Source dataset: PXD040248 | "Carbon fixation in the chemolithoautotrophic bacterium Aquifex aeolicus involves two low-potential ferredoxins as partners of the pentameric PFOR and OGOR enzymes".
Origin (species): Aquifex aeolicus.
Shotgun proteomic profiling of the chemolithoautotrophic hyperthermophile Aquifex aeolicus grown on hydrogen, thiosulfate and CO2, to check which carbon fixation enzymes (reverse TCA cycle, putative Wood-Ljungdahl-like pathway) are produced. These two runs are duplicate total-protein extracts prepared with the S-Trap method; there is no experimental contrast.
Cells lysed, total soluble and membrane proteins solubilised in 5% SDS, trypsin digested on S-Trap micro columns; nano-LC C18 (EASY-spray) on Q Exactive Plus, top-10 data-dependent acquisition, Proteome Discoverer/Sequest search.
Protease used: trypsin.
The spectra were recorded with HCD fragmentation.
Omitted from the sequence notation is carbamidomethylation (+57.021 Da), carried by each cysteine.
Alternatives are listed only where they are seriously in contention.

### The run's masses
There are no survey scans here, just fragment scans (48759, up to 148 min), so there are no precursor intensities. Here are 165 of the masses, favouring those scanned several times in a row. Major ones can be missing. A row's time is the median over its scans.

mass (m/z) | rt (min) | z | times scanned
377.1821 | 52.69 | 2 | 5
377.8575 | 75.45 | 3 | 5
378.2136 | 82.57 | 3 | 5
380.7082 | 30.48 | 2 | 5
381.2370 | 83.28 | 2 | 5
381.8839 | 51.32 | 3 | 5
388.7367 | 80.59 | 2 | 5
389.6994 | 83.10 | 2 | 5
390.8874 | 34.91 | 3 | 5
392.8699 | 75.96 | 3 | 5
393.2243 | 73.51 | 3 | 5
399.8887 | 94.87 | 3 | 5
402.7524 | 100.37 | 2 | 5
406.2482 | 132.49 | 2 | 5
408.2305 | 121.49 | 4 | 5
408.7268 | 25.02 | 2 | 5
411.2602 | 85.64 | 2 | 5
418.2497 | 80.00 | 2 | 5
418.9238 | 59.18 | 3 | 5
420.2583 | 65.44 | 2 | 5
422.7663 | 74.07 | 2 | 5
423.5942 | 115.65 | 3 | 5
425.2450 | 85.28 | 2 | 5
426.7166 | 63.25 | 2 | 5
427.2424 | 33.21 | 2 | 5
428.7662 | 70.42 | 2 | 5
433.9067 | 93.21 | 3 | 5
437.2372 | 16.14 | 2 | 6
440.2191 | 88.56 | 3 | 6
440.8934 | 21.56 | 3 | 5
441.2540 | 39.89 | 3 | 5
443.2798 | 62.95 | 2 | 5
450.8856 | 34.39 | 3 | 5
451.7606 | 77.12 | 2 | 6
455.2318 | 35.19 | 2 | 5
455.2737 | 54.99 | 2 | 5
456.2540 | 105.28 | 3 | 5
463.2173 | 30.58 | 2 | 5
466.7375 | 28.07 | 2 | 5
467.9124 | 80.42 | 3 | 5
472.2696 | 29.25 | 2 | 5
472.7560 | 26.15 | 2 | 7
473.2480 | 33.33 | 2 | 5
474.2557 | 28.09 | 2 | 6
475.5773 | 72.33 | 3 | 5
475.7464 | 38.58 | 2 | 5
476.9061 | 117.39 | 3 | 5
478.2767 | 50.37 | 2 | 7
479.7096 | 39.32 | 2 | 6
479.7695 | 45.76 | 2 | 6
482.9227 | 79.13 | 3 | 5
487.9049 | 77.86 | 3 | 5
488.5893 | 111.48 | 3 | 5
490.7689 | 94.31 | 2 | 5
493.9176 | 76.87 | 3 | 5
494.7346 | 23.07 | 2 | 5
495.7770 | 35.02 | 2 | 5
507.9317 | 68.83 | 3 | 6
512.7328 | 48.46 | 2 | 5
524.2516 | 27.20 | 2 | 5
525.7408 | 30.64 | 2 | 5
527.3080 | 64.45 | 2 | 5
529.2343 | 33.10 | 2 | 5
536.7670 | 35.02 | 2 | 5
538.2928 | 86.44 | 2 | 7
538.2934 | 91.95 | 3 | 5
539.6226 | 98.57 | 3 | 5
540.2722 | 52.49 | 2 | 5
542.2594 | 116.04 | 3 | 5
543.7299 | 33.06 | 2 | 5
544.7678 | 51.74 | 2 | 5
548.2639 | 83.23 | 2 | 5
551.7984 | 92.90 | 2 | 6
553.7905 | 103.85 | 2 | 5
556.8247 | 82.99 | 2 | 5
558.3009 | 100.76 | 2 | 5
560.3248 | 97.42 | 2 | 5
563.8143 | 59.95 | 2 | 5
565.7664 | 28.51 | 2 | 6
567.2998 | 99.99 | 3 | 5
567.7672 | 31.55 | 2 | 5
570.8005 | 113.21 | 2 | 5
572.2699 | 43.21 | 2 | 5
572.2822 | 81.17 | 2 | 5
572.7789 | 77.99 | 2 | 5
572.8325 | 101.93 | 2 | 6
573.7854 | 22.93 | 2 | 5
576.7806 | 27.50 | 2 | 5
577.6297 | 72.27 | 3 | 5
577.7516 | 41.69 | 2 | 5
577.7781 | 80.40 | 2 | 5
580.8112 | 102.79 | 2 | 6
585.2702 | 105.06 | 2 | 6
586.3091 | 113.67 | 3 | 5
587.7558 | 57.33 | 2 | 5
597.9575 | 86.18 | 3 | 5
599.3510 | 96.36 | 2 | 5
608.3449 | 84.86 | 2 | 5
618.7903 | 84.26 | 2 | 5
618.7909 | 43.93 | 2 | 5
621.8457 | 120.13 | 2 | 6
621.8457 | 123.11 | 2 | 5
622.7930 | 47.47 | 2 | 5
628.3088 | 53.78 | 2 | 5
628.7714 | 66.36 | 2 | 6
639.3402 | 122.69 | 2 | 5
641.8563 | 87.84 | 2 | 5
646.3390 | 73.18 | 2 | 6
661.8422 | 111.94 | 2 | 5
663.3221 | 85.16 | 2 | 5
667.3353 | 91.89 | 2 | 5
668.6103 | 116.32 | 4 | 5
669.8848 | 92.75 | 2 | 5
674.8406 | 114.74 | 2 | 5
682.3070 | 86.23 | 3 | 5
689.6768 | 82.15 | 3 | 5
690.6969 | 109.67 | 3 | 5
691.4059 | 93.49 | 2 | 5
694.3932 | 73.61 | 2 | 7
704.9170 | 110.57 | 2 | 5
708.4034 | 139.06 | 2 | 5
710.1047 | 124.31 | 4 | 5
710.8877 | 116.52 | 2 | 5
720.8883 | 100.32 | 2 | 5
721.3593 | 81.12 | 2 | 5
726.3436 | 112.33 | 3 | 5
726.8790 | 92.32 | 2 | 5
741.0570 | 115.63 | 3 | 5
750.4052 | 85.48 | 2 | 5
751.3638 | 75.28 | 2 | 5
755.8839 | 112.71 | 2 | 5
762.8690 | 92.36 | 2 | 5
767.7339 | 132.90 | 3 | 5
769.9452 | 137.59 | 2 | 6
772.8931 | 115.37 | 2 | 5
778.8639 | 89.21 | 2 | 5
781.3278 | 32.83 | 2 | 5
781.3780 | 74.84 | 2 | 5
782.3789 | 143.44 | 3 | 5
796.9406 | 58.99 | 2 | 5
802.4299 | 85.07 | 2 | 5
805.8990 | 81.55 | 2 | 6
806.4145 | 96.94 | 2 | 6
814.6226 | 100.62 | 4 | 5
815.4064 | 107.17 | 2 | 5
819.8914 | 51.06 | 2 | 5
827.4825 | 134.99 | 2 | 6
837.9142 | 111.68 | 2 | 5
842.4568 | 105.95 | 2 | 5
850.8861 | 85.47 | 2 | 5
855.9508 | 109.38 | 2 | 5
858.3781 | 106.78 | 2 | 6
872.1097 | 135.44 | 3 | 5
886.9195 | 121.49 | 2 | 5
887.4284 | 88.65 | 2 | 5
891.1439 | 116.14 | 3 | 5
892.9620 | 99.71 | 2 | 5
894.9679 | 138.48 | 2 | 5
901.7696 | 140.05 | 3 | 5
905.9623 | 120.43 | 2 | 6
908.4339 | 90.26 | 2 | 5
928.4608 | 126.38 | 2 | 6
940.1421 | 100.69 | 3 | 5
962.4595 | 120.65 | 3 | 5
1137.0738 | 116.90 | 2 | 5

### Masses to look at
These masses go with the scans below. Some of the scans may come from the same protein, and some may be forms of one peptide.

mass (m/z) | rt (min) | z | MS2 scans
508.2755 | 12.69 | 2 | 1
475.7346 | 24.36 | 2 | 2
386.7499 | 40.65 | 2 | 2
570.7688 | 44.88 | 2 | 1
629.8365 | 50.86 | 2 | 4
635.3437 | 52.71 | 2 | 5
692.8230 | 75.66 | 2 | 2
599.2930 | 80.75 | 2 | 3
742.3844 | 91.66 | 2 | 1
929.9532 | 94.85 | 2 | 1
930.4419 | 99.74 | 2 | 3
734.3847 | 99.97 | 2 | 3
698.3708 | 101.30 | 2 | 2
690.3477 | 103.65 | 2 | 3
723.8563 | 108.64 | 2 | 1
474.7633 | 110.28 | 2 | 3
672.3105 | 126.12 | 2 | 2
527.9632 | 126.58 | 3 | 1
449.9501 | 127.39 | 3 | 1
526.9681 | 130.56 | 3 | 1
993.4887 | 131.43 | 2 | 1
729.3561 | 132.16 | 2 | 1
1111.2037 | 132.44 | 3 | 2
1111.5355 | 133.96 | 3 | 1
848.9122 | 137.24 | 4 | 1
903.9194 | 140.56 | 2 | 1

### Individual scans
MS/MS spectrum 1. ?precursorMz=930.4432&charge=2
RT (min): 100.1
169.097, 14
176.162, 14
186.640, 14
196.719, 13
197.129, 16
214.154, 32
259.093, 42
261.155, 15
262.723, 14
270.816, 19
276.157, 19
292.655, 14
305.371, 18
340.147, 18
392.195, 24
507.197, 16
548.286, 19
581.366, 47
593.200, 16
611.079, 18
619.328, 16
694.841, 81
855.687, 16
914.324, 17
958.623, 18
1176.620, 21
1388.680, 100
Putative IDs:
#1 EEVNPN[Deamidated]GSVSNIAGVMNK: fairly high, 85%
Interpreted peaks: 1388.68 -> y14 | 694.84 -> y14^2+ | 259.09 -> b2 | 392.20 -> y3 | 548.29 -> y5 | 340.15 -> b3-H2O | 619.33 -> y6 | 261.16 -> y2

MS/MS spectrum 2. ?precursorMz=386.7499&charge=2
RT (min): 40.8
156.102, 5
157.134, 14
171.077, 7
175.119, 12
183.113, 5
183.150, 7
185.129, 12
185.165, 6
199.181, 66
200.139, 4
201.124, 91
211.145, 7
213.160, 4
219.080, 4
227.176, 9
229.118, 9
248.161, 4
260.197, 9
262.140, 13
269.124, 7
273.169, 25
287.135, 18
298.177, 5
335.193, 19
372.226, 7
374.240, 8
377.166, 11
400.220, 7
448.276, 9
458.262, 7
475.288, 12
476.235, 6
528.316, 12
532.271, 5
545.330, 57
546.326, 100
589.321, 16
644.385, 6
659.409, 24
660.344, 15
Putative IDs:
#1 LIATNLK: high, 99%
Interpreted peaks: 546.33 -> y5 | 199.18 -> a2 | 659.41 -> y6 | 287.14 -> internal-ATN | 475.29 -> y4 | 528.32 -> y5-H2O | 260.20 -> y2 | 227.18 -> b2 | 374.24 -> y3 | 400.22 -> internal-IATN | 269.12 -> internal-ATN-H2O | 458.26 -> y4-NH3

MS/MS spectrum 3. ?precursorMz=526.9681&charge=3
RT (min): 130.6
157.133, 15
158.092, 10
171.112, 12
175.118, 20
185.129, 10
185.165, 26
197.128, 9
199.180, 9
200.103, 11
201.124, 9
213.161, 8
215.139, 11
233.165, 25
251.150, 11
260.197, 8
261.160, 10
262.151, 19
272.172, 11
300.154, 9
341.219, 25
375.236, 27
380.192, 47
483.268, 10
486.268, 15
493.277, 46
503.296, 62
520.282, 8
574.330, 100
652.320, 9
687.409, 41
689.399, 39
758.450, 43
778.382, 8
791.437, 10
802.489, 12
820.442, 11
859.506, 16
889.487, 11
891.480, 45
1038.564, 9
Putative IDs:
#1 ELHIPVMALAQLSR with an M+1 precursor: high, 99%
Interpreted peaks: 574.33 -> y5 | 503.30 -> y4 | 380.19 -> b3 | 493.28 -> b4 | 891.48 -> b8 | 758.45 -> y7 | 687.41 -> y6 | 689.40 -> b6 | 375.24 -> y3 | 175.12 -> y1 | 262.15 -> y2 | 486.27 -> y4-NH3 | 157.13 -> internal-AL-CO | 820.44 -> b7 | 215.14 -> a2 | 889.49 -> y8 | 200.10 -> internal-AQ | 251.15 -> internal-LH | 185.13 -> internal-AL | 158.09 -> y1-NH3 | 201.12 -> internal-LS | 197.13 -> internal-PV

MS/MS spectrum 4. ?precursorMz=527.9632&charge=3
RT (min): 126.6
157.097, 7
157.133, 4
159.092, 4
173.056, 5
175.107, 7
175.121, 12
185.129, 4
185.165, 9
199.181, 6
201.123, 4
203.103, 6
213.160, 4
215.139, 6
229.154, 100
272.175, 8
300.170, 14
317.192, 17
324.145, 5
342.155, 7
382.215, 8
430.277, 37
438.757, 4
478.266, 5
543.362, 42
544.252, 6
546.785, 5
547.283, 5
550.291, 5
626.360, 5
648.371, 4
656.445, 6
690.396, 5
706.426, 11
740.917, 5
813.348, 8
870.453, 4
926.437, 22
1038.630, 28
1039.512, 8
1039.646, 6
Putative IDs:
#1 TTGFHPGDLIILAAR: high, 99%
Interpreted peaks: 543.36 -> y5 | 430.28 -> y4 | 1038.63 -> y10 | 926.44 -> b9 | 317.19 -> y3 | 300.17 -> y3-NH3 | 175.12 -> y1 | 813.35 -> b8 | 1039.51 -> b10 | 342.16 -> internal-GFH | 175.11 -> a2 | 656.45 -> y6 | 544.25 -> b5 | 203.10 -> b2 | 740.92 -> y14^2+ | 173.06 -> internal-GD | 690.40 -> y13^2+ | 185.13 -> internal-LA | 157.13 -> internal-LA-CO

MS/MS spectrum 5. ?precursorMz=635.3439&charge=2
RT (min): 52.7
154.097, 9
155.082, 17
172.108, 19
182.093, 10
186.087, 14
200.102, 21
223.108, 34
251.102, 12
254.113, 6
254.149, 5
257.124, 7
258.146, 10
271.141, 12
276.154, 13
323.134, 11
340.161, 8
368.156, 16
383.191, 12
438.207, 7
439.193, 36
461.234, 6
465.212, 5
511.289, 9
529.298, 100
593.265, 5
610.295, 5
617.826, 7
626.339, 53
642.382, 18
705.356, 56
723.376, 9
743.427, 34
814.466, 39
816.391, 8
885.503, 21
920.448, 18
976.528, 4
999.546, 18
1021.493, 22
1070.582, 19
Putative IDs:
#1 QAANAATLPGVEK: high, 99%
Interpreted peaks: 529.30 -> y5 | 626.34 -> precursor-H2O^2+ | 814.47 -> y8 | 439.19 -> b5-NH3 | 743.43 -> y7 | 200.10 -> b2 | 885.50 -> y9 | 1070.58 -> y11 | 172.11 -> a2 | 642.38 -> y6 | 999.55 -> y10 | 155.08 -> internal-PG | 368.16 -> b4-NH3 | 186.09 -> internal-AN | 276.15 -> y2 | 383.19 -> internal-PGVE | 271.14 -> b3 | 258.15 -> y2-H2O | 182.09 -> b2-H2O | 723.38 -> b8-H2O | 511.29 -> y5-H2O | 257.12 -> internal-AAN | 438.21 -> b5-H2O | 254.11 -> b3-NH3 | 610.30 -> b7-H2O | 254.15 -> internal-PGV | 976.53 -> b11-H2O

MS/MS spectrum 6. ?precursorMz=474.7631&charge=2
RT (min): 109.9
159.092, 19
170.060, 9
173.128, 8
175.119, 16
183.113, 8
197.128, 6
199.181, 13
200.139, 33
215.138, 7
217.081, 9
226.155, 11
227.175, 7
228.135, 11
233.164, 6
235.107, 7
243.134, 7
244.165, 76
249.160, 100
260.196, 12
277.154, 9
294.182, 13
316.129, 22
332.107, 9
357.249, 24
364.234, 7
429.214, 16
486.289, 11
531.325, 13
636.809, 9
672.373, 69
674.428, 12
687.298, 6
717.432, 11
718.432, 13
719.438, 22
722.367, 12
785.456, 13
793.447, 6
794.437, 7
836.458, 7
Putative IDs:
#1 YIWELPK: high, 99%
Interpreted peaks: 249.16 -> a2 | 244.17 -> y2 | 672.37 -> y5 | 357.25 -> y3 | 316.13 -> internal-WE | 159.09 -> W immonium | 429.21 -> internal-IWE | 785.46 -> y6 | 226.16 -> y2-H2O | 486.29 -> y4 | 277.15 -> b2 | 215.14 -> internal-EL-CO | 243.13 -> internal-EL

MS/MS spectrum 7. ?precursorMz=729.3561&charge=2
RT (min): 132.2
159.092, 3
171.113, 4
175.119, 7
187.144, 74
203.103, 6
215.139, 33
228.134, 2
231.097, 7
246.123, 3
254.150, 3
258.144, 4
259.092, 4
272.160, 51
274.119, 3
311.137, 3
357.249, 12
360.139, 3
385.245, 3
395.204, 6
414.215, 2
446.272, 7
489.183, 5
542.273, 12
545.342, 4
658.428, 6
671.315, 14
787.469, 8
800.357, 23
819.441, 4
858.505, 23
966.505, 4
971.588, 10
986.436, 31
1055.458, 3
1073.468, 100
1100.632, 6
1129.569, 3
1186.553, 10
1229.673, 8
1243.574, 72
Putative IDs:
#1 TLGISWEEFGYR: high, 99%
Interpreted peaks: 1073.47 -> y8 | 187.14 -> a2 | 1243.57 -> y10 | 272.16 -> b3 | 215.14 -> b2 | 986.44 -> y7 | 800.36 -> y6 | 671.32 -> y5 | 357.25 -> a4 | 542.27 -> y4 | 1186.55 -> y9 | 175.12 -> y1 | 231.10 -> internal-EE-CO | 395.20 -> y3 | 259.09 -> internal-EE | 258.14 -> internal-GIS | 171.11 -> internal-LG | 159.09 -> W immonium | 254.15 -> b3-H2O | 274.12 -> internal-SW | 1055.46 -> y8-H2O | 385.25 -> b4 | 246.12 -> internal-SW-CO

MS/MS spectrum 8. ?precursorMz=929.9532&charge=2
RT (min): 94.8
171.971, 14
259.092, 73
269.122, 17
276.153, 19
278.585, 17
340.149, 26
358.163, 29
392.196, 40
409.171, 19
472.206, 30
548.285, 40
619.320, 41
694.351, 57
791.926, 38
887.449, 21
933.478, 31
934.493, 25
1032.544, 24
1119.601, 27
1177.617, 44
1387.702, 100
Relative to scan 1, the neutral mass is about 0.98 Da lighter. Shared peaks include that scan's b2, y3, y5 and y6. Moved by the same mass, divided by the ion's charge: that scan's y14 to 1387.70, y14^2+ to 694.35.
Putative IDs:
#1 EEVNPNGSVSNIAGVMNK: high, 99%
Interpreted peaks: 1387.70 -> y14 | 259.09 -> b2 | 694.35 -> y14^2+ | 619.32 -> y6 | 392.20 -> y3 | 548.29 -> y5 | 933.48 -> y9 | 472.21 -> b4 | 358.16 -> b3 | 1119.60 -> y11 | 340.15 -> b3-H2O | 1032.54 -> y10 | 269.12 -> internal-PNG

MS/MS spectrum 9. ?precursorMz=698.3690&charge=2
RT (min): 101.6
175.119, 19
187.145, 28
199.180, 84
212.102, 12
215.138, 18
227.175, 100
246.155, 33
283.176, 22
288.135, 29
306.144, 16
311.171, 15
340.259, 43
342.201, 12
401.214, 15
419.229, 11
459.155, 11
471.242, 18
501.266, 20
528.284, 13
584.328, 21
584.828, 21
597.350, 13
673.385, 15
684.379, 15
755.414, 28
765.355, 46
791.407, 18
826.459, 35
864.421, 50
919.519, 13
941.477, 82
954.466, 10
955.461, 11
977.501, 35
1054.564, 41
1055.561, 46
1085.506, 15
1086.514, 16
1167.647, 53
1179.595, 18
Putative IDs:
#1 ASFLLVGQTNSMK: fairly high, 90%
Interpreted peaks: 864.42 -> y8 | 765.36 -> y7 | 977.50 -> y9 | 288.14 -> b3-H2O | 306.14 -> b3 | 401.21 -> b4-H2O | 419.23 -> b4
Likely co-fragmented peptide: IILIDAASHATLR, charge 2, m/z 697.41; its peaks: 175.12 -> y1 | 227.18 -> b2 | 340.26 -> b3 | 597.35 -> y5 | 684.38 -> y6 | 755.41 -> y7 | 941.48 -> y9 | 1054.56 -> y10 | 1167.65 -> y11

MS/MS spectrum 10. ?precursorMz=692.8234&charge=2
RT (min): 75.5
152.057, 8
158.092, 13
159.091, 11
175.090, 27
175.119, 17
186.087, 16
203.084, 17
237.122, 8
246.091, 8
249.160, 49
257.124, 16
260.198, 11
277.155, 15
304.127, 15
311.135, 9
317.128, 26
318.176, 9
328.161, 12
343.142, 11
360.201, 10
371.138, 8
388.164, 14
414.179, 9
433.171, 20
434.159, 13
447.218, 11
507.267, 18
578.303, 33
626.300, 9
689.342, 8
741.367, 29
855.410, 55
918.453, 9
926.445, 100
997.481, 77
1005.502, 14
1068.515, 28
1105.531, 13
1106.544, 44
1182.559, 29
Putative IDs:
#1 AMNAAANYAFANR: high, 99%
Interpreted peaks: 926.45 -> y8 | 997.48 -> y9 | 855.41 -> y7 | 578.30 -> y5 | 741.37 -> y6 | 1182.56 -> y11 | 1068.52 -> y10 | 175.09 -> a2 | 317.13 -> b3 | 507.27 -> y4 | 175.12 -> y1 | 203.08 -> b2 | 257.12 -> internal-NAA | 186.09 -> internal-NA | 388.16 -> b4 | 158.09 -> y1-NH3 | 328.16 -> internal-NAAA | 360.20 -> y3 | 371.14 -> b4-NH3 | 246.09 -> internal-MN
Likely co-fragmented peptide: IYTSDIEIEGNK, charge 2, m/z 691.35; its peaks: 277.16 -> b2 | 318.18 -> y3 | 447.22 -> y4 | 689.34 -> y6 | 1105.53 -> y10

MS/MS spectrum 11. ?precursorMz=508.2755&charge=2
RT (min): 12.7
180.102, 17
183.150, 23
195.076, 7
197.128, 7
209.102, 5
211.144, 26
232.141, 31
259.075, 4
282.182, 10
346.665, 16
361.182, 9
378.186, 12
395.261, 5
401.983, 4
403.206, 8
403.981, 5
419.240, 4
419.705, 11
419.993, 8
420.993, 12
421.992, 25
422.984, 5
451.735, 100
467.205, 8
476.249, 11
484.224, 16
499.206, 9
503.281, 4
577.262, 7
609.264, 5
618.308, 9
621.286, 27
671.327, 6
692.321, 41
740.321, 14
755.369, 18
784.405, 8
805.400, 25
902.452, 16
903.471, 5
Putative IDs:
#1 IPIAHHDGR: high, 99%
Interpreted peaks: 451.74 -> y8^2+ | 692.32 -> y6 | 232.14 -> y2 | 621.29 -> y5 | 211.14 -> b2 | 805.40 -> y7 | 183.15 -> a2 | 346.67 -> y6^2+ | 484.22 -> y4 | 902.45 -> y8 | 282.18 -> internal-PIA | 784.41 -> b7 | 403.21 -> y7^2+ | 467.21 -> y4-NH3 | 671.33 -> internal-PIAHHD | 209.10 -> internal-AH | 395.26 -> b4 | 419.24 -> internal-PIAH

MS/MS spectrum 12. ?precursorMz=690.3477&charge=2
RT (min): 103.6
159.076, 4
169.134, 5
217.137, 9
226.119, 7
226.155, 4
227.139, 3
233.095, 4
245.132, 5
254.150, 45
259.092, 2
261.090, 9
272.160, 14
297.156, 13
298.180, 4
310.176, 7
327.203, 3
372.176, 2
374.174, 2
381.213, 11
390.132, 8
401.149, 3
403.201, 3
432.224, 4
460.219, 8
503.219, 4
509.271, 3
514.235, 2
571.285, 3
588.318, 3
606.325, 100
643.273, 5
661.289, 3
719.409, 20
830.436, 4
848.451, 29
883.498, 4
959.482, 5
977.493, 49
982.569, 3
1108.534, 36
Putative IDs:
#1 GTIMEEIPQAYK: high, 99%
Interpreted peaks: 606.33 -> y5 | 977.49 -> y8 | 254.15 -> b3-H2O | 1108.53 -> y9 | 848.45 -> y7 | 719.41 -> y6 | 272.16 -> b3 | 297.16 -> internal-PQA | 381.21 -> y3 | 261.09 -> internal-ME | 217.14 -> internal-IM-CO | 390.13 -> internal-MEE | 460.22 -> internal-PQAY | 226.12 -> internal-PQ | 310.18 -> y2 | 959.48 -> y8-H2O | 245.13 -> internal-IM | 643.27 -> b6-H2O | 503.22 -> internal-IMEE | 830.44 -> y7-H2O | 159.08 -> b2 | 233.10 -> internal-ME-CO | 403.20 -> b4 | 661.29 -> b6 | 509.27 -> y4 | 259.09 -> internal-EE | 514.24 -> b5-H2O | 372.18 -> internal-EEI | 374.17 -> internal-IME

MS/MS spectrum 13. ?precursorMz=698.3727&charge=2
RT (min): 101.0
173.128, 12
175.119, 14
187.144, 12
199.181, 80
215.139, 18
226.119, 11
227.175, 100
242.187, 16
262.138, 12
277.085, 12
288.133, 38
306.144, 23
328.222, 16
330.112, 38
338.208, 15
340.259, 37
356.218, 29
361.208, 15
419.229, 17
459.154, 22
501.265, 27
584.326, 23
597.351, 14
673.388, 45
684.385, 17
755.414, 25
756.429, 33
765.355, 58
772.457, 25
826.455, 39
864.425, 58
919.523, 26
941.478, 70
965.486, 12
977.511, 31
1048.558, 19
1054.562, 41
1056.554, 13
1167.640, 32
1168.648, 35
Same precursor as scan 9. The peaks in common include scan 9's b3, b4, y7, y8 and y9.
Putative IDs:
#1 ASFLLVGQTNSMK: fairly high, 90%
Interpreted peaks: 864.43 -> y8 | 765.36 -> y7 | 288.13 -> b3-H2O | 977.51 -> y9 | 306.14 -> b3 | 419.23 -> b4
Likely co-fragmented peptide: EAM[Oxidation]EFVAQIVDK, charge 2, m/z 698.34; its peaks: 262.14 -> y2 | 361.21 -> y3 | 673.39 -> y6 | 772.46 -> y7 | 919.52 -> y8

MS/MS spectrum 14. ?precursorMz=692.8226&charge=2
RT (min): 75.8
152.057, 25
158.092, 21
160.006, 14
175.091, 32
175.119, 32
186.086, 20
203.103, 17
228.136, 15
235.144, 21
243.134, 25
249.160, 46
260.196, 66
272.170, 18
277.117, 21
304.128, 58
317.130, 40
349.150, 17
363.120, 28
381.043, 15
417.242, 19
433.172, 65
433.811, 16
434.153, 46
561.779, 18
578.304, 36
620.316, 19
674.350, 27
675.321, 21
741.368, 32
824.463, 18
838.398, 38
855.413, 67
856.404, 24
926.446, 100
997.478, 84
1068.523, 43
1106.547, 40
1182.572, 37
The same precursor as scan 10 and at about the same time. Shared peaks include that scan's y1, y5, y6, y7, y8, y9, y10 and y11.
Putative IDs:
#1 AMNAAANYAFANR: high, 99%
Interpreted peaks: 926.45 -> y8 | 997.48 -> y9 | 855.41 -> y7 | 1068.52 -> y10 | 317.13 -> b3 | 838.40 -> y7-NH3 | 1182.57 -> y11 | 578.30 -> y5 | 741.37 -> y6 | 175.09 -> a2 | 175.12 -> y1 | 158.09 -> y1-NH3 | 186.09 -> internal-NA | 349.15 -> internal-ANY

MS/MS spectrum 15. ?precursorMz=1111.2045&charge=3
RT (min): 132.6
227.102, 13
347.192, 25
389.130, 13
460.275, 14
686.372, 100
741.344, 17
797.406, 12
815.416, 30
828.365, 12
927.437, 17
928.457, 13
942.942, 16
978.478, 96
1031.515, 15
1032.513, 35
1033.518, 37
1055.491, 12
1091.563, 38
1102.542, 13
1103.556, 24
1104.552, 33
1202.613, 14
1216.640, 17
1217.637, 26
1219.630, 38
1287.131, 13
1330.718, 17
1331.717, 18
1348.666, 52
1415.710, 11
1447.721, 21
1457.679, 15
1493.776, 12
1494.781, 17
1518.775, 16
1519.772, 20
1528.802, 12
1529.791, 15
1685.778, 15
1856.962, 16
Putative IDs:
#1 GSDELGTVGSGNHFVEVQAVEQIYEPEIAEK: high, 99%
Interpreted peaks: 686.37 -> y6 | 978.48 -> y8 | 1348.67 -> y11 | 1219.63 -> y10 | 1091.56 -> y9 | 815.42 -> y7 | 347.19 -> y3 | 1447.72 -> y12 | 1519.77 -> y13 M+1 | 741.34 -> b8-H2O | 1518.78 -> y13 | 942.94 -> b19^2+ | 1685.78 -> b17 | 1457.68 -> b15 | 460.28 -> y4 | 389.13 -> b4 | 1287.13 -> y23^2+ | 227.10 -> internal-EP | 797.41 -> y7-H2O | 1415.71 -> y26^2+

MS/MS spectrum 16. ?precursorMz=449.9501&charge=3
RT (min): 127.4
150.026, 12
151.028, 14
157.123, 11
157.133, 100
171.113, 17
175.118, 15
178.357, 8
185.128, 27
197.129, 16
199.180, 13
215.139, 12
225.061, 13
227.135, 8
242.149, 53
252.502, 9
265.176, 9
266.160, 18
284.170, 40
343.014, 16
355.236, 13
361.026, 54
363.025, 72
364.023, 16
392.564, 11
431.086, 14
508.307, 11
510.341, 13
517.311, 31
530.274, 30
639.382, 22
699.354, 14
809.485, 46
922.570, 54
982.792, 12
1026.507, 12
Putative IDs:
#1 AIIQLGIELIHK: high, 99%
Interpreted peaks: 157.13 -> a2 | 922.57 -> y8 | 809.49 -> y7 | 284.17 -> y2 | 517.31 -> y9-NH3^2+ | 185.13 -> b2 | 639.38 -> y5 | 266.16 -> y2-H2O | 355.24 -> internal-IIQ | 510.34 -> y4

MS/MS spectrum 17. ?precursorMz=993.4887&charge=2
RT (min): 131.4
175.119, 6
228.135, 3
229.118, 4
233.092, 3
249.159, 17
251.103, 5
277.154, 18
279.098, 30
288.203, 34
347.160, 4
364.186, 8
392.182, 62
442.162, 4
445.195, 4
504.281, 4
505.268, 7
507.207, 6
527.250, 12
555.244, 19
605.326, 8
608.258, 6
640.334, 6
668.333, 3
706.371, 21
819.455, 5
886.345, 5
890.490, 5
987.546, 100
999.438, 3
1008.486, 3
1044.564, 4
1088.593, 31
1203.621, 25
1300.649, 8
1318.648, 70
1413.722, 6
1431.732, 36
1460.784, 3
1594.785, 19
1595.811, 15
Putative IDs:
#1 YDIYLDDTPALTTTDLR: high, 99%
Interpreted peaks: 987.55 -> y9 | 1318.65 -> y12 | 392.18 -> b3 | 1431.73 -> y13 | 288.20 -> y2 | 1088.59 -> y10 | 279.10 -> b2 | 1203.62 -> y11 | 706.37 -> y6 | 555.24 -> b4 | 1594.79 -> y14 | 277.15 -> internal-IY | 249.16 -> internal-IY-CO | 527.25 -> a4 | 605.33 -> y5 | 1300.65 -> y12-H2O | 364.19 -> a3 | 505.27 -> internal-DIYL | 1413.72 -> y13-H2O | 175.12 -> y1 | 507.21 -> internal-YLDD | 640.33 -> a5 | 819.46 -> y7 | 890.49 -> y8 | 251.10 -> a2 | 504.28 -> y4 | 229.12 -> internal-DI | 445.20 -> internal-LDDT | 999.44 -> b8 | 668.33 -> b5

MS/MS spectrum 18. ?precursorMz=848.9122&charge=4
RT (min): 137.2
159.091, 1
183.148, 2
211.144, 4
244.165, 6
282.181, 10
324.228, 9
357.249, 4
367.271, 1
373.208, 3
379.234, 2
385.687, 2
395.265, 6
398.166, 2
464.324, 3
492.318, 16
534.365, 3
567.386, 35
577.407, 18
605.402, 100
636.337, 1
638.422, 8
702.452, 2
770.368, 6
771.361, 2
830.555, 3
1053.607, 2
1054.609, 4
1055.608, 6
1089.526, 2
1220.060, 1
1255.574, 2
Putative IDs:
#1 GAGWAVEHGFGFPEDLQHIEGFGALPNADPEK: low, 60%
Interpreted peaks: 770.37 -> y7 | 373.21 -> y3 | 1255.57 -> b24^2+ | 385.69 -> y7^2+ | 159.09 -> W immonium | 1220.06 -> b23^2+

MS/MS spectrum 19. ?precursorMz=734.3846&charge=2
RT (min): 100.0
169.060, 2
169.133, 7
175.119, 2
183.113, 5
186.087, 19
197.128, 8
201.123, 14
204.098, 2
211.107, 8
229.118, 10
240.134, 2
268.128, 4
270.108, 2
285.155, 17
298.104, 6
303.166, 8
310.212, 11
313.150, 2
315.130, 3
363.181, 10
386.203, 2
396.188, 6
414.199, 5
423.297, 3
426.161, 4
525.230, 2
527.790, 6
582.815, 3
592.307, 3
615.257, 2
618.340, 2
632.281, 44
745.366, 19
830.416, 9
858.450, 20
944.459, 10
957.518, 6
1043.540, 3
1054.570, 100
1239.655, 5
Putative IDs:
#1 EVGQPVIIPGDMGR: high, 99%
Interpreted peaks: 1054.57 -> y10 | 632.28 -> y6 | 858.45 -> y8 | 186.09 -> internal-GQ | 745.37 -> y7 | 285.16 -> internal-VGQ | 201.12 -> a2 | 310.21 -> internal-PVI | 363.18 -> y3 | 229.12 -> b2 | 211.11 -> b2-H2O | 197.13 -> internal-PV | 169.13 -> internal-PV-CO | 957.52 -> y9 | 527.79 -> y10^2+ | 396.19 -> b4-H2O | 1239.66 -> y12 | 414.20 -> b4 | 268.13 -> b3-H2O | 423.30 -> internal-PVII | 592.31 -> b6-H2O | 582.82 -> y11-H2O^2+ | 615.26 -> y6-NH3 | 386.20 -> a4 | 175.12 -> y1 | 270.11 -> internal-PGD

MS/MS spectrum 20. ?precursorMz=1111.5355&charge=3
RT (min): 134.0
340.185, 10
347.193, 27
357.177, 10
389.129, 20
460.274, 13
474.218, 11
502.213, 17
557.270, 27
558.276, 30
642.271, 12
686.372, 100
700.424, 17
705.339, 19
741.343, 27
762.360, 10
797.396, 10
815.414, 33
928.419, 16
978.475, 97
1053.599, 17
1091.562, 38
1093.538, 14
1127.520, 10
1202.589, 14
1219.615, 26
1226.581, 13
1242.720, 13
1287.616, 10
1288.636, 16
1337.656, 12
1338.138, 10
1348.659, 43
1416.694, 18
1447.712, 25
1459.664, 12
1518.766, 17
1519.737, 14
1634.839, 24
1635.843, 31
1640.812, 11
Against scan 15, the neutral mass is about 0.99 Da heavier. Shared peaks include scan 15's y6, y7, y8, y9, y10, y11, y12 and y13. Moved by the same mass, divided by the ion's charge: scan 15's y23^2+ to 1287.62.
Putative IDs:
#1 GSDELGTVGSGN[Deamidated]HFVEVQAVEQIYEPEIAEK: low, 55%
#2 GSDELGTVGSGNHFVEVQAVEQIYEPEIAEK with an M+1 precursor: very low, 15%
#3 GSDELGTVGSGNHFVEVQ[Deamidated]AVEQIYEPEIAEK: very low, 10%
Interpreted peaks under the best match: 686.37 -> y6 | 978.48 -> y8 | 1348.66 -> y11 | 1091.56 -> y9 | 815.41 -> y7 | 347.19 -> y3 | 741.34 -> b8-H2O | 1219.62 -> y10 | 1447.71 -> y12 | 389.13 -> b4 | 1518.77 -> y13 | 502.21 -> b5 | 1202.59 -> y10-NH3 | 460.27 -> y4 | 642.27 -> b7-H2O | 474.22 -> a5 | 797.40 -> y7-H2O | 1287.62 -> y23^2+ | 357.18 -> internal-EVQ | 340.19 -> internal-PEI

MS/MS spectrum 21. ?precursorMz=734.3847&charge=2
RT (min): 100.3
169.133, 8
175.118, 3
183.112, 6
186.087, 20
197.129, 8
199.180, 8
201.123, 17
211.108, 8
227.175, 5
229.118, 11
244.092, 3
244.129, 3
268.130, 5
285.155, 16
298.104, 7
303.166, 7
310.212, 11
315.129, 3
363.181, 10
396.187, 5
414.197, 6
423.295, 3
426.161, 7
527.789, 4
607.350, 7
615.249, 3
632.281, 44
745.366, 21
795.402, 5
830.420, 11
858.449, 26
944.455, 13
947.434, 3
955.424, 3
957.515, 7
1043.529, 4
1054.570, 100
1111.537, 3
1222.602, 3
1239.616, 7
The same precursor as scan 19 and at about the same time. Recurring here: that scan's y1, y3, y6, y7, y8, y9, y10 and y10^2+.
Putative IDs:
#1 EVGQPVIIPGDMGR: high, 99%
Interpreted peaks: 1054.57 -> y10 | 632.28 -> y6 | 858.45 -> y8 | 745.37 -> y7 | 186.09 -> internal-GQ | 201.12 -> a2 | 285.16 -> internal-VGQ | 229.12 -> b2 | 310.21 -> internal-PVI | 363.18 -> y3 | 197.13 -> internal-PV | 211.11 -> b2-H2O | 199.18 -> internal-II-CO | 169.13 -> internal-PV-CO | 957.52 -> y9 | 414.20 -> b4 | 396.19 -> b4-H2O | 227.18 -> internal-II | 268.13 -> b3-H2O | 527.79 -> y10^2+ | 423.30 -> internal-PVII | 615.25 -> y6-NH3 | 175.12 -> y1

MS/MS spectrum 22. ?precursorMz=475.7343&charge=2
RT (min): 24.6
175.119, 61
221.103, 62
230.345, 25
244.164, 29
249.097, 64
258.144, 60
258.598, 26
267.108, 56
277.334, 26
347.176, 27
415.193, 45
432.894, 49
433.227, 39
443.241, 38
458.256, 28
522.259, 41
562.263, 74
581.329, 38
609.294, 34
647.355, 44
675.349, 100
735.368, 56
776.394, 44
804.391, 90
Putative IDs: no reliable match

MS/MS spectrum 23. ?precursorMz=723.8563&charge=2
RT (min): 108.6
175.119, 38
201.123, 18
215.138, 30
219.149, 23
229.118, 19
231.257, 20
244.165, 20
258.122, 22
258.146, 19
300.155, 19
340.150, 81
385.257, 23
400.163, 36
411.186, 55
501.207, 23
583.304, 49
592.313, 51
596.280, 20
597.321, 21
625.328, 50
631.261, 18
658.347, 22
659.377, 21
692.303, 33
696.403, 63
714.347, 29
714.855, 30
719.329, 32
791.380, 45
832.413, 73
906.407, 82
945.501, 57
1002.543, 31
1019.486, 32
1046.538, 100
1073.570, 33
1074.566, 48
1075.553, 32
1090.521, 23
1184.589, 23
Putative IDs:
#1 DFHTLIEEAQSR with an M+1 precursor: high, 99%
Interpreted peaks: 1046.54 -> y9 | 832.41 -> y7 | 945.50 -> y8 | 592.31 -> y10^2+ | 583.30 -> y10-H2O^2+ | 175.12 -> y1 | 400.16 -> b3 | 719.33 -> y6 | 714.86 -> precursor-H2O^2+ M+1 | 714.35 -> precursor-H2O^2+ | 501.21 -> b4 | 596.28 -> b5-H2O

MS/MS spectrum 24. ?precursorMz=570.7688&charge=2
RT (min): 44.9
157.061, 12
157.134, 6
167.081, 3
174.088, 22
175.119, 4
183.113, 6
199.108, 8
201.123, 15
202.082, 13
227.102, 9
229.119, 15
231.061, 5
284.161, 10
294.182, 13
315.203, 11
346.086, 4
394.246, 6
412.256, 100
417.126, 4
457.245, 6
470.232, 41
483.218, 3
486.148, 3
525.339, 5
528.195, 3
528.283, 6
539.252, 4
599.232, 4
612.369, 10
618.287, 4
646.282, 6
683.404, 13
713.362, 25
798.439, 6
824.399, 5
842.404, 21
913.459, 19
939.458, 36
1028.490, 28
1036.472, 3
Putative IDs:
#1 NSPEGQAYFK: high, 99%
Interpreted peaks: 470.23 -> y8^2+ | 939.46 -> y8 | 713.36 -> y6 | 174.09 -> a2 | 842.40 -> y7 | 202.08 -> b2 | 294.18 -> y2 | 528.28 -> y4 | 457.25 -> y3 | 646.28 -> internal-PEGQAY | 824.40 -> y7-H2O | 483.22 -> internal-PEGQA

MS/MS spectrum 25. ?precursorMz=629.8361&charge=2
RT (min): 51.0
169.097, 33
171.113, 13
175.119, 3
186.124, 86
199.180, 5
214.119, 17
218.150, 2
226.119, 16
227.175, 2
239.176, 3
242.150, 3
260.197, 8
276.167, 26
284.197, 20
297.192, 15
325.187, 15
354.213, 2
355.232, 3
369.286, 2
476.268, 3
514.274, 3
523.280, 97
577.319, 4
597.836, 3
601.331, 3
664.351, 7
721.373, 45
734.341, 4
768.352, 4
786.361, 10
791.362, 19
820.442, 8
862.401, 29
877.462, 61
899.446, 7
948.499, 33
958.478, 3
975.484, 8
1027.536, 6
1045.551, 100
Putative IDs:
#1 NVPAGVGSTSEIK: high, 99%
Interpreted peaks: 1045.55 -> y11 | 523.28 -> y11^2+ | 186.12 -> a2 | 877.46 -> y9 | 721.37 -> y7 | 948.50 -> y10 | 169.10 -> internal-PA | 214.12 -> b2 | 226.12 -> internal-PAG | 325.19 -> internal-VPAG | 260.20 -> y2 | 820.44 -> y8 | 664.35 -> y6 | 1027.54 -> y11-H2O | 577.32 -> y5 | 476.27 -> y4 | 514.27 -> y11-H2O^2+

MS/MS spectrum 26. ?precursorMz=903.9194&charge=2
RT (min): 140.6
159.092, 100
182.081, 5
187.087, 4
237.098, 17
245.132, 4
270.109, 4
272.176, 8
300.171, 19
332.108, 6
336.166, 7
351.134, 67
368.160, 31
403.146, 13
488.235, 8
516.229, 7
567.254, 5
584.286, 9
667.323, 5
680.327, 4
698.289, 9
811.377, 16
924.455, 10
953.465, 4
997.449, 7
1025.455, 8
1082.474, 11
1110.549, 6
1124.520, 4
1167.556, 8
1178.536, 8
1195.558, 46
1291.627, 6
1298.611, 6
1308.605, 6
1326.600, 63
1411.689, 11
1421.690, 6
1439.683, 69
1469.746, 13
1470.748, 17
Putative IDs:
#1 ASEDILGSHDGLMLWY: high, 99%
Interpreted peaks: 159.09 -> W immonium | 1439.68 -> b14 | 1326.60 -> b13 | 1195.56 -> b12 | 368.16 -> y2 | 300.17 -> internal-LW | 403.15 -> b4 | 1082.47 -> b11 | 1411.69 -> a14 | 272.18 -> internal-LW-CO | 1025.46 -> b10 | 1178.54 -> y10 | 488.24 -> a5 | 516.23 -> b5 | 332.11 -> internal-SED | 1298.61 -> a13 | 182.08 -> y1 | 270.11 -> b3-H2O | 245.13 -> internal-LM

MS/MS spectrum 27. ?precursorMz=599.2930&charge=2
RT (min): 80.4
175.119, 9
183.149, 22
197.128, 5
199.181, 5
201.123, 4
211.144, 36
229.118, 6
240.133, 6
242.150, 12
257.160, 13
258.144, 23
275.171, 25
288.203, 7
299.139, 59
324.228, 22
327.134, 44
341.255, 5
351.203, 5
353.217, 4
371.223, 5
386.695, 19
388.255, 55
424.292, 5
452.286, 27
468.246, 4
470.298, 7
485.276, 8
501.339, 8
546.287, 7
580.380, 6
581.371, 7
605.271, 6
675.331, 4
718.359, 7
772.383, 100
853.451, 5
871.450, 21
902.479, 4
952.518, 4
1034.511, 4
Putative IDs:
#1 YYVPEEELR: high, 99%
Interpreted peaks: 772.38 -> y6 | 299.14 -> a2 | 327.13 -> b2 | 871.45 -> y7 | 386.70 -> y6^2+ | 175.12 -> y1 | 546.29 -> y4 | 288.20 -> y2 | 197.13 -> internal-VP | 675.33 -> y5 | 1034.51 -> y8

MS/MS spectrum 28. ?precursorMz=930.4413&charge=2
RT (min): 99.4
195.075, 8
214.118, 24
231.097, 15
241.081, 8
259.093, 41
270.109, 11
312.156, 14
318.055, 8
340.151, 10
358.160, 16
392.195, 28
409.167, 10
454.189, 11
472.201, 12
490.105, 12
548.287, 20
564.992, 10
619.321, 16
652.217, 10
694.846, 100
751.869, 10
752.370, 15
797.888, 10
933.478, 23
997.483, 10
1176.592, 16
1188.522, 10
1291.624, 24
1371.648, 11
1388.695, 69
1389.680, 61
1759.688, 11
Same precursor as scan 1. Shared peaks include scan 1's b2, y3, y5, y6, y14 and y14^2+.
Putative IDs:
#1 EEVNPN[Deamidated]GSVSNIAGVMNK: high, 98%
Interpreted peaks: 694.85 -> y14^2+ | 1388.70 -> y14 | 259.09 -> b2 | 392.20 -> y3 | 214.12 -> internal-VN | 1291.62 -> y13 | 933.48 -> y9 | 548.29 -> y5 | 1176.59 -> y12 | 358.16 -> b3 | 619.32 -> y6 | 752.37 -> y15^2+ M+1 | 231.10 -> a2 | 472.20 -> b4 | 270.11 -> internal-PN[Deamidated]G | 1371.65 -> y14-NH3 | 454.19 -> b4-H2O | 751.87 -> y15^2+ | 340.15 -> b3-H2O | 241.08 -> b2-H2O

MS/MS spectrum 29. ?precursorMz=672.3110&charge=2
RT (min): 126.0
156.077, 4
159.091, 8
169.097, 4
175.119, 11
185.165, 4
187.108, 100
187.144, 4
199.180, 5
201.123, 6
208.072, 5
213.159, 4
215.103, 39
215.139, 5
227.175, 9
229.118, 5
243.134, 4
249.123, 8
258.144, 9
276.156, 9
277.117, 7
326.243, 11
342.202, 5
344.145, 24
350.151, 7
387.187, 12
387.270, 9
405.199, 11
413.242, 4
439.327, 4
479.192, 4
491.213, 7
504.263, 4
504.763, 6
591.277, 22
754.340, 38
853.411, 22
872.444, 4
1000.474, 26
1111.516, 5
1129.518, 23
Putative IDs:
#1 DVEFVYWEEK: high, 99%
Interpreted peaks: 187.11 -> a2 | 215.10 -> b2 | 754.34 -> y5 | 1000.47 -> y7 | 344.15 -> b3 | 1129.52 -> y8 | 853.41 -> y6 | 591.28 -> y4 | 387.19 -> y3-H2O | 405.20 -> y3 | 276.16 -> y2 | 258.14 -> y2-H2O | 159.09 -> W immonium | 249.12 -> internal-EF-CO | 491.21 -> b4 | 277.12 -> internal-EF | 350.15 -> internal-YW | 201.12 -> internal-VE-CO | 229.12 -> internal-VE | 1111.52 -> y8-H2O | 479.19 -> internal-YWE

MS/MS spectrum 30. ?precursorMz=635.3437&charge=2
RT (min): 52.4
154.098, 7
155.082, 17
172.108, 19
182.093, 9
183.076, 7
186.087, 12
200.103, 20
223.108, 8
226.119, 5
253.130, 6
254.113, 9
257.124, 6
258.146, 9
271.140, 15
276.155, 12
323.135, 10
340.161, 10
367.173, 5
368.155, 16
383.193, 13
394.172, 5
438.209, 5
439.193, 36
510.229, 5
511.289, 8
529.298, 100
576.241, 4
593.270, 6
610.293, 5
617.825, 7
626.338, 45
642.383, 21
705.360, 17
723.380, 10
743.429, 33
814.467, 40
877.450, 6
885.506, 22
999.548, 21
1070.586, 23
Same precursor as scan 5 and at about the same time. The peaks in common include that scan's y2, y5, y6, y7, y8, y9, y10 and y11.
Putative IDs:
#1 QAANAATLPGVEK: high, 99%
Interpreted peaks: 529.30 -> y5 | 626.34 -> precursor-H2O^2+ | 814.47 -> y8 | 439.19 -> b5-NH3 | 743.43 -> y7 | 1070.59 -> y11 | 885.51 -> y9 | 999.55 -> y10 | 642.38 -> y6 | 200.10 -> b2 | 172.11 -> a2 | 155.08 -> internal-PG | 368.16 -> b4-NH3 | 271.14 -> b3 | 383.19 -> internal-PGVE | 186.09 -> internal-AN | 276.16 -> y2 | 723.38 -> b8-H2O | 258.15 -> y2-H2O | 254.11 -> b3-NH3 | 182.09 -> b2-H2O | 511.29 -> y5-H2O | 183.08 -> b2-NH3 | 257.12 -> internal-AAN | 253.13 -> b3-H2O | 877.45 -> b10-H2O | 367.17 -> b4-H2O | 438.21 -> b5-H2O | 510.23 -> b6-NH3 | 610.29 -> b7-H2O

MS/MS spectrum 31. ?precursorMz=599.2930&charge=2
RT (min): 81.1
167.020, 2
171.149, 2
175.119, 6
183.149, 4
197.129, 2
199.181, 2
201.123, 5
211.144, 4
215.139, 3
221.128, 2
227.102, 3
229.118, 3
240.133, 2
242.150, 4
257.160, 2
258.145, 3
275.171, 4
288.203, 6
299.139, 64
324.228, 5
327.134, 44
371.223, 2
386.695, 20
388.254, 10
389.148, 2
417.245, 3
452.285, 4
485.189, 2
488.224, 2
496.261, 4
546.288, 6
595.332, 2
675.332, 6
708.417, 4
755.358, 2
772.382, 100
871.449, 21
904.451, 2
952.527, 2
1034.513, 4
Same precursor as scan 27. Shared peaks include that scan's y1, y2, y4, y5, y6, y6^2+, y7 and y8.
Putative IDs:
#1 YYVPEEELR: high, 99%
Interpreted peaks: 772.38 -> y6 | 299.14 -> a2 | 327.13 -> b2 | 871.45 -> y7 | 386.70 -> y6^2+ | 546.29 -> y4 | 175.12 -> y1 | 675.33 -> y5 | 288.20 -> y2 | 1034.51 -> y8 | 417.25 -> y3 | 227.10 -> internal-PE | 197.13 -> internal-VP | 755.36 -> y6-NH3 | 485.19 -> internal-PEEE

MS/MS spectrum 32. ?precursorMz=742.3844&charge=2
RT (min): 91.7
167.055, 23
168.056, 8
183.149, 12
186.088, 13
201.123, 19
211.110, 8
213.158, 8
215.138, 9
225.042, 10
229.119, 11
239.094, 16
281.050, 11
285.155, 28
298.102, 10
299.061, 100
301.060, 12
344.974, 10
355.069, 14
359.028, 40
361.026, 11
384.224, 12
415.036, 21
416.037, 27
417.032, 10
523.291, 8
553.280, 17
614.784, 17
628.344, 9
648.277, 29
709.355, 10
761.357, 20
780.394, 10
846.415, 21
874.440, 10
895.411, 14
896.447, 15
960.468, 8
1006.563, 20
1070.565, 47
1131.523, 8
Against scan 21, the neutral mass is about 16.00 Da heavier. The peaks in common include that scan's b2. Shifted by that mass: scan 21's y6 to 648.28, y7 to 761.36, y8 to 874.44, y10 to 1070.57.
Putative IDs:
#1 EVGQPVIIPGDM[Oxidation]GR: fairly high, 90%
Interpreted peaks: 1070.57 -> y10 | 648.28 -> y6 | 285.16 -> internal-VGQ | 1006.56 -> y10-CH4SO | 761.36 -> y7 | 201.12 -> a2 | 229.12 -> b2 | 874.44 -> y8 | 211.11 -> b2-H2O

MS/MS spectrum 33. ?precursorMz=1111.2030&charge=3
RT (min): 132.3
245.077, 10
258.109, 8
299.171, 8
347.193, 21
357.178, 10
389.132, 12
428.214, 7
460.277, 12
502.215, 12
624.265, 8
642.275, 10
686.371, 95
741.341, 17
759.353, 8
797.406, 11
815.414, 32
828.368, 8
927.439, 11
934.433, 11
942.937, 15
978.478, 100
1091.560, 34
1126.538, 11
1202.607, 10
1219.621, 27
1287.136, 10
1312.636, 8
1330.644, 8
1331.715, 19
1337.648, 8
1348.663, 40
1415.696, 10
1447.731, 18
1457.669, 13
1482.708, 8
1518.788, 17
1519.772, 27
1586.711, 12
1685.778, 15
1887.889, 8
The same precursor as scan 15 and at about the same time. Recurring here: that scan's y7, y8, y9, y10, y11, y12, y23^2+ and y26^2+.
Putative IDs:
#1 GSDELGTVGSGNHFVEVQAVEQIYEPEIAEK: high, 99%
Interpreted peaks: 978.48 -> y8 | 686.37 -> y6 | 1348.66 -> y11 | 1091.56 -> y9 | 815.41 -> y7 | 1219.62 -> y10 | 347.19 -> y3 | 1447.73 -> y12 | 741.34 -> b8-H2O | 942.94 -> b19^2+ | 1685.78 -> b17 | 1457.67 -> b15 | 389.13 -> b4 | 460.28 -> y4 | 1586.71 -> b16 | 502.22 -> b5 | 797.41 -> y7-H2O | 934.43 -> b19-NH3^2+ | 642.28 -> b7-H2O | 245.08 -> internal-DE | 1415.70 -> y26^2+ | 357.18 -> internal-EVQ | 1287.14 -> y23^2+ | 759.35 -> b8 | 299.17 -> internal-VQA | 1330.64 -> y11-H2O | 258.11 -> internal-EQ | 428.21 -> internal-EVQA

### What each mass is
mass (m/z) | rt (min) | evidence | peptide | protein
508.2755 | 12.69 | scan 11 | IPIAHHDGR | purQ
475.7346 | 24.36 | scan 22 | unknown | -
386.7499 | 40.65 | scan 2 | LIATNLK | rtcB
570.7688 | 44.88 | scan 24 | NSPEGQAYFK | rtcB
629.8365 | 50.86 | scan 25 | NVPAGVGSTSEIK | rtcB
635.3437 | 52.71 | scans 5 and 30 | QAANAATLPGVEK | rtcB
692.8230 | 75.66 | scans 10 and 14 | AMNAAANYAFANR | rtcB
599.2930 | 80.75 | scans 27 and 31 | YYVPEEELR | purQ
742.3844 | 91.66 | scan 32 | EVGQPVIIPGDM[Oxidation]GR | rtcB
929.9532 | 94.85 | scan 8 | EEVNPNGSVSNIAGVMNK | purQ
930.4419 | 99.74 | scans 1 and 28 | EEVNPN[Deamidated]GSVSNIAGVMNK | purQ
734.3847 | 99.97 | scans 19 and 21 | EVGQPVIIPGDMGR | rtcB
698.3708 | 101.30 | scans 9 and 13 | ASFLLVGQTNSMK | rtcB
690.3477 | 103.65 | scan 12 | GTIMEEIPQAYK | rtcB
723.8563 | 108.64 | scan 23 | DFHTLIEEAQSR with an M+1 precursor | dnaB
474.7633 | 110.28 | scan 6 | YIWELPK | rtcB
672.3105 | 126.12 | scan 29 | DVEFVYWEEK | purQ
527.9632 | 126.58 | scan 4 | TTGFHPGDLIILAAR | dnaB
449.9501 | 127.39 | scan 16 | AIIQLGIELIHK | dnaB
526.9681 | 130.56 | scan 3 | ELHIPVMALAQLSR with an M+1 precursor | dnaB
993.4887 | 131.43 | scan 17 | YDIYLDDTPALTTTDLR | dnaB
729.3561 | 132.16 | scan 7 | TLGISWEEFGYR | rtcB
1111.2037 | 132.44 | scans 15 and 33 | GSDELGTVGSGNHFVEVQAVEQIYEPEIAEK | rtcB
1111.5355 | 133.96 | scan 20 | GSDELGTVGSGN[Deamidated]HFVEVQAVEQIYEPEIAEK (uncertain) | rtcB, if the peptide is right
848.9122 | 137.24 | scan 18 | GAGWAVEHGFGFPEDLQHIEGFGALPNADPEK (uncertain) | rtcB, if the peptide is right
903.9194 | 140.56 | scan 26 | ASEDILGSHDGLMLWY | purQ

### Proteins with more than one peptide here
- Scans 1, 8, 11, 26, 27, 28, 29 and 31: 5 peptides of Phosphoribosylformylglycinamidine synthase subunit PurQ (purQ, O67190). These scans cover residues 28-37, 138-155, 176-193 and 207-222 of its 227 residues.
- Scans 2, 5, 6, 7, 9, 10, 12, 13, 14, 15, 19, 21, 24, 25, 30, 32 and 33: 11 peptides of tRNA-splicing ligase RtcB (rtcB, O66450). These scans cover residues 13-19, 48-60, 104-110, 128-140, 193-223, 276-298, 312-323, 371-397 and 440-451 of its 480 residues. Scans 18 and 20 may belong here too.
- Scans 3, 4, 16, 17 and 23: 5 peptides of Replicative DNA helicase (dnaB, O67450). These scans cover residues 114-125, 131-142, 193-207, 282-298 and 347-360 of its 468 residues.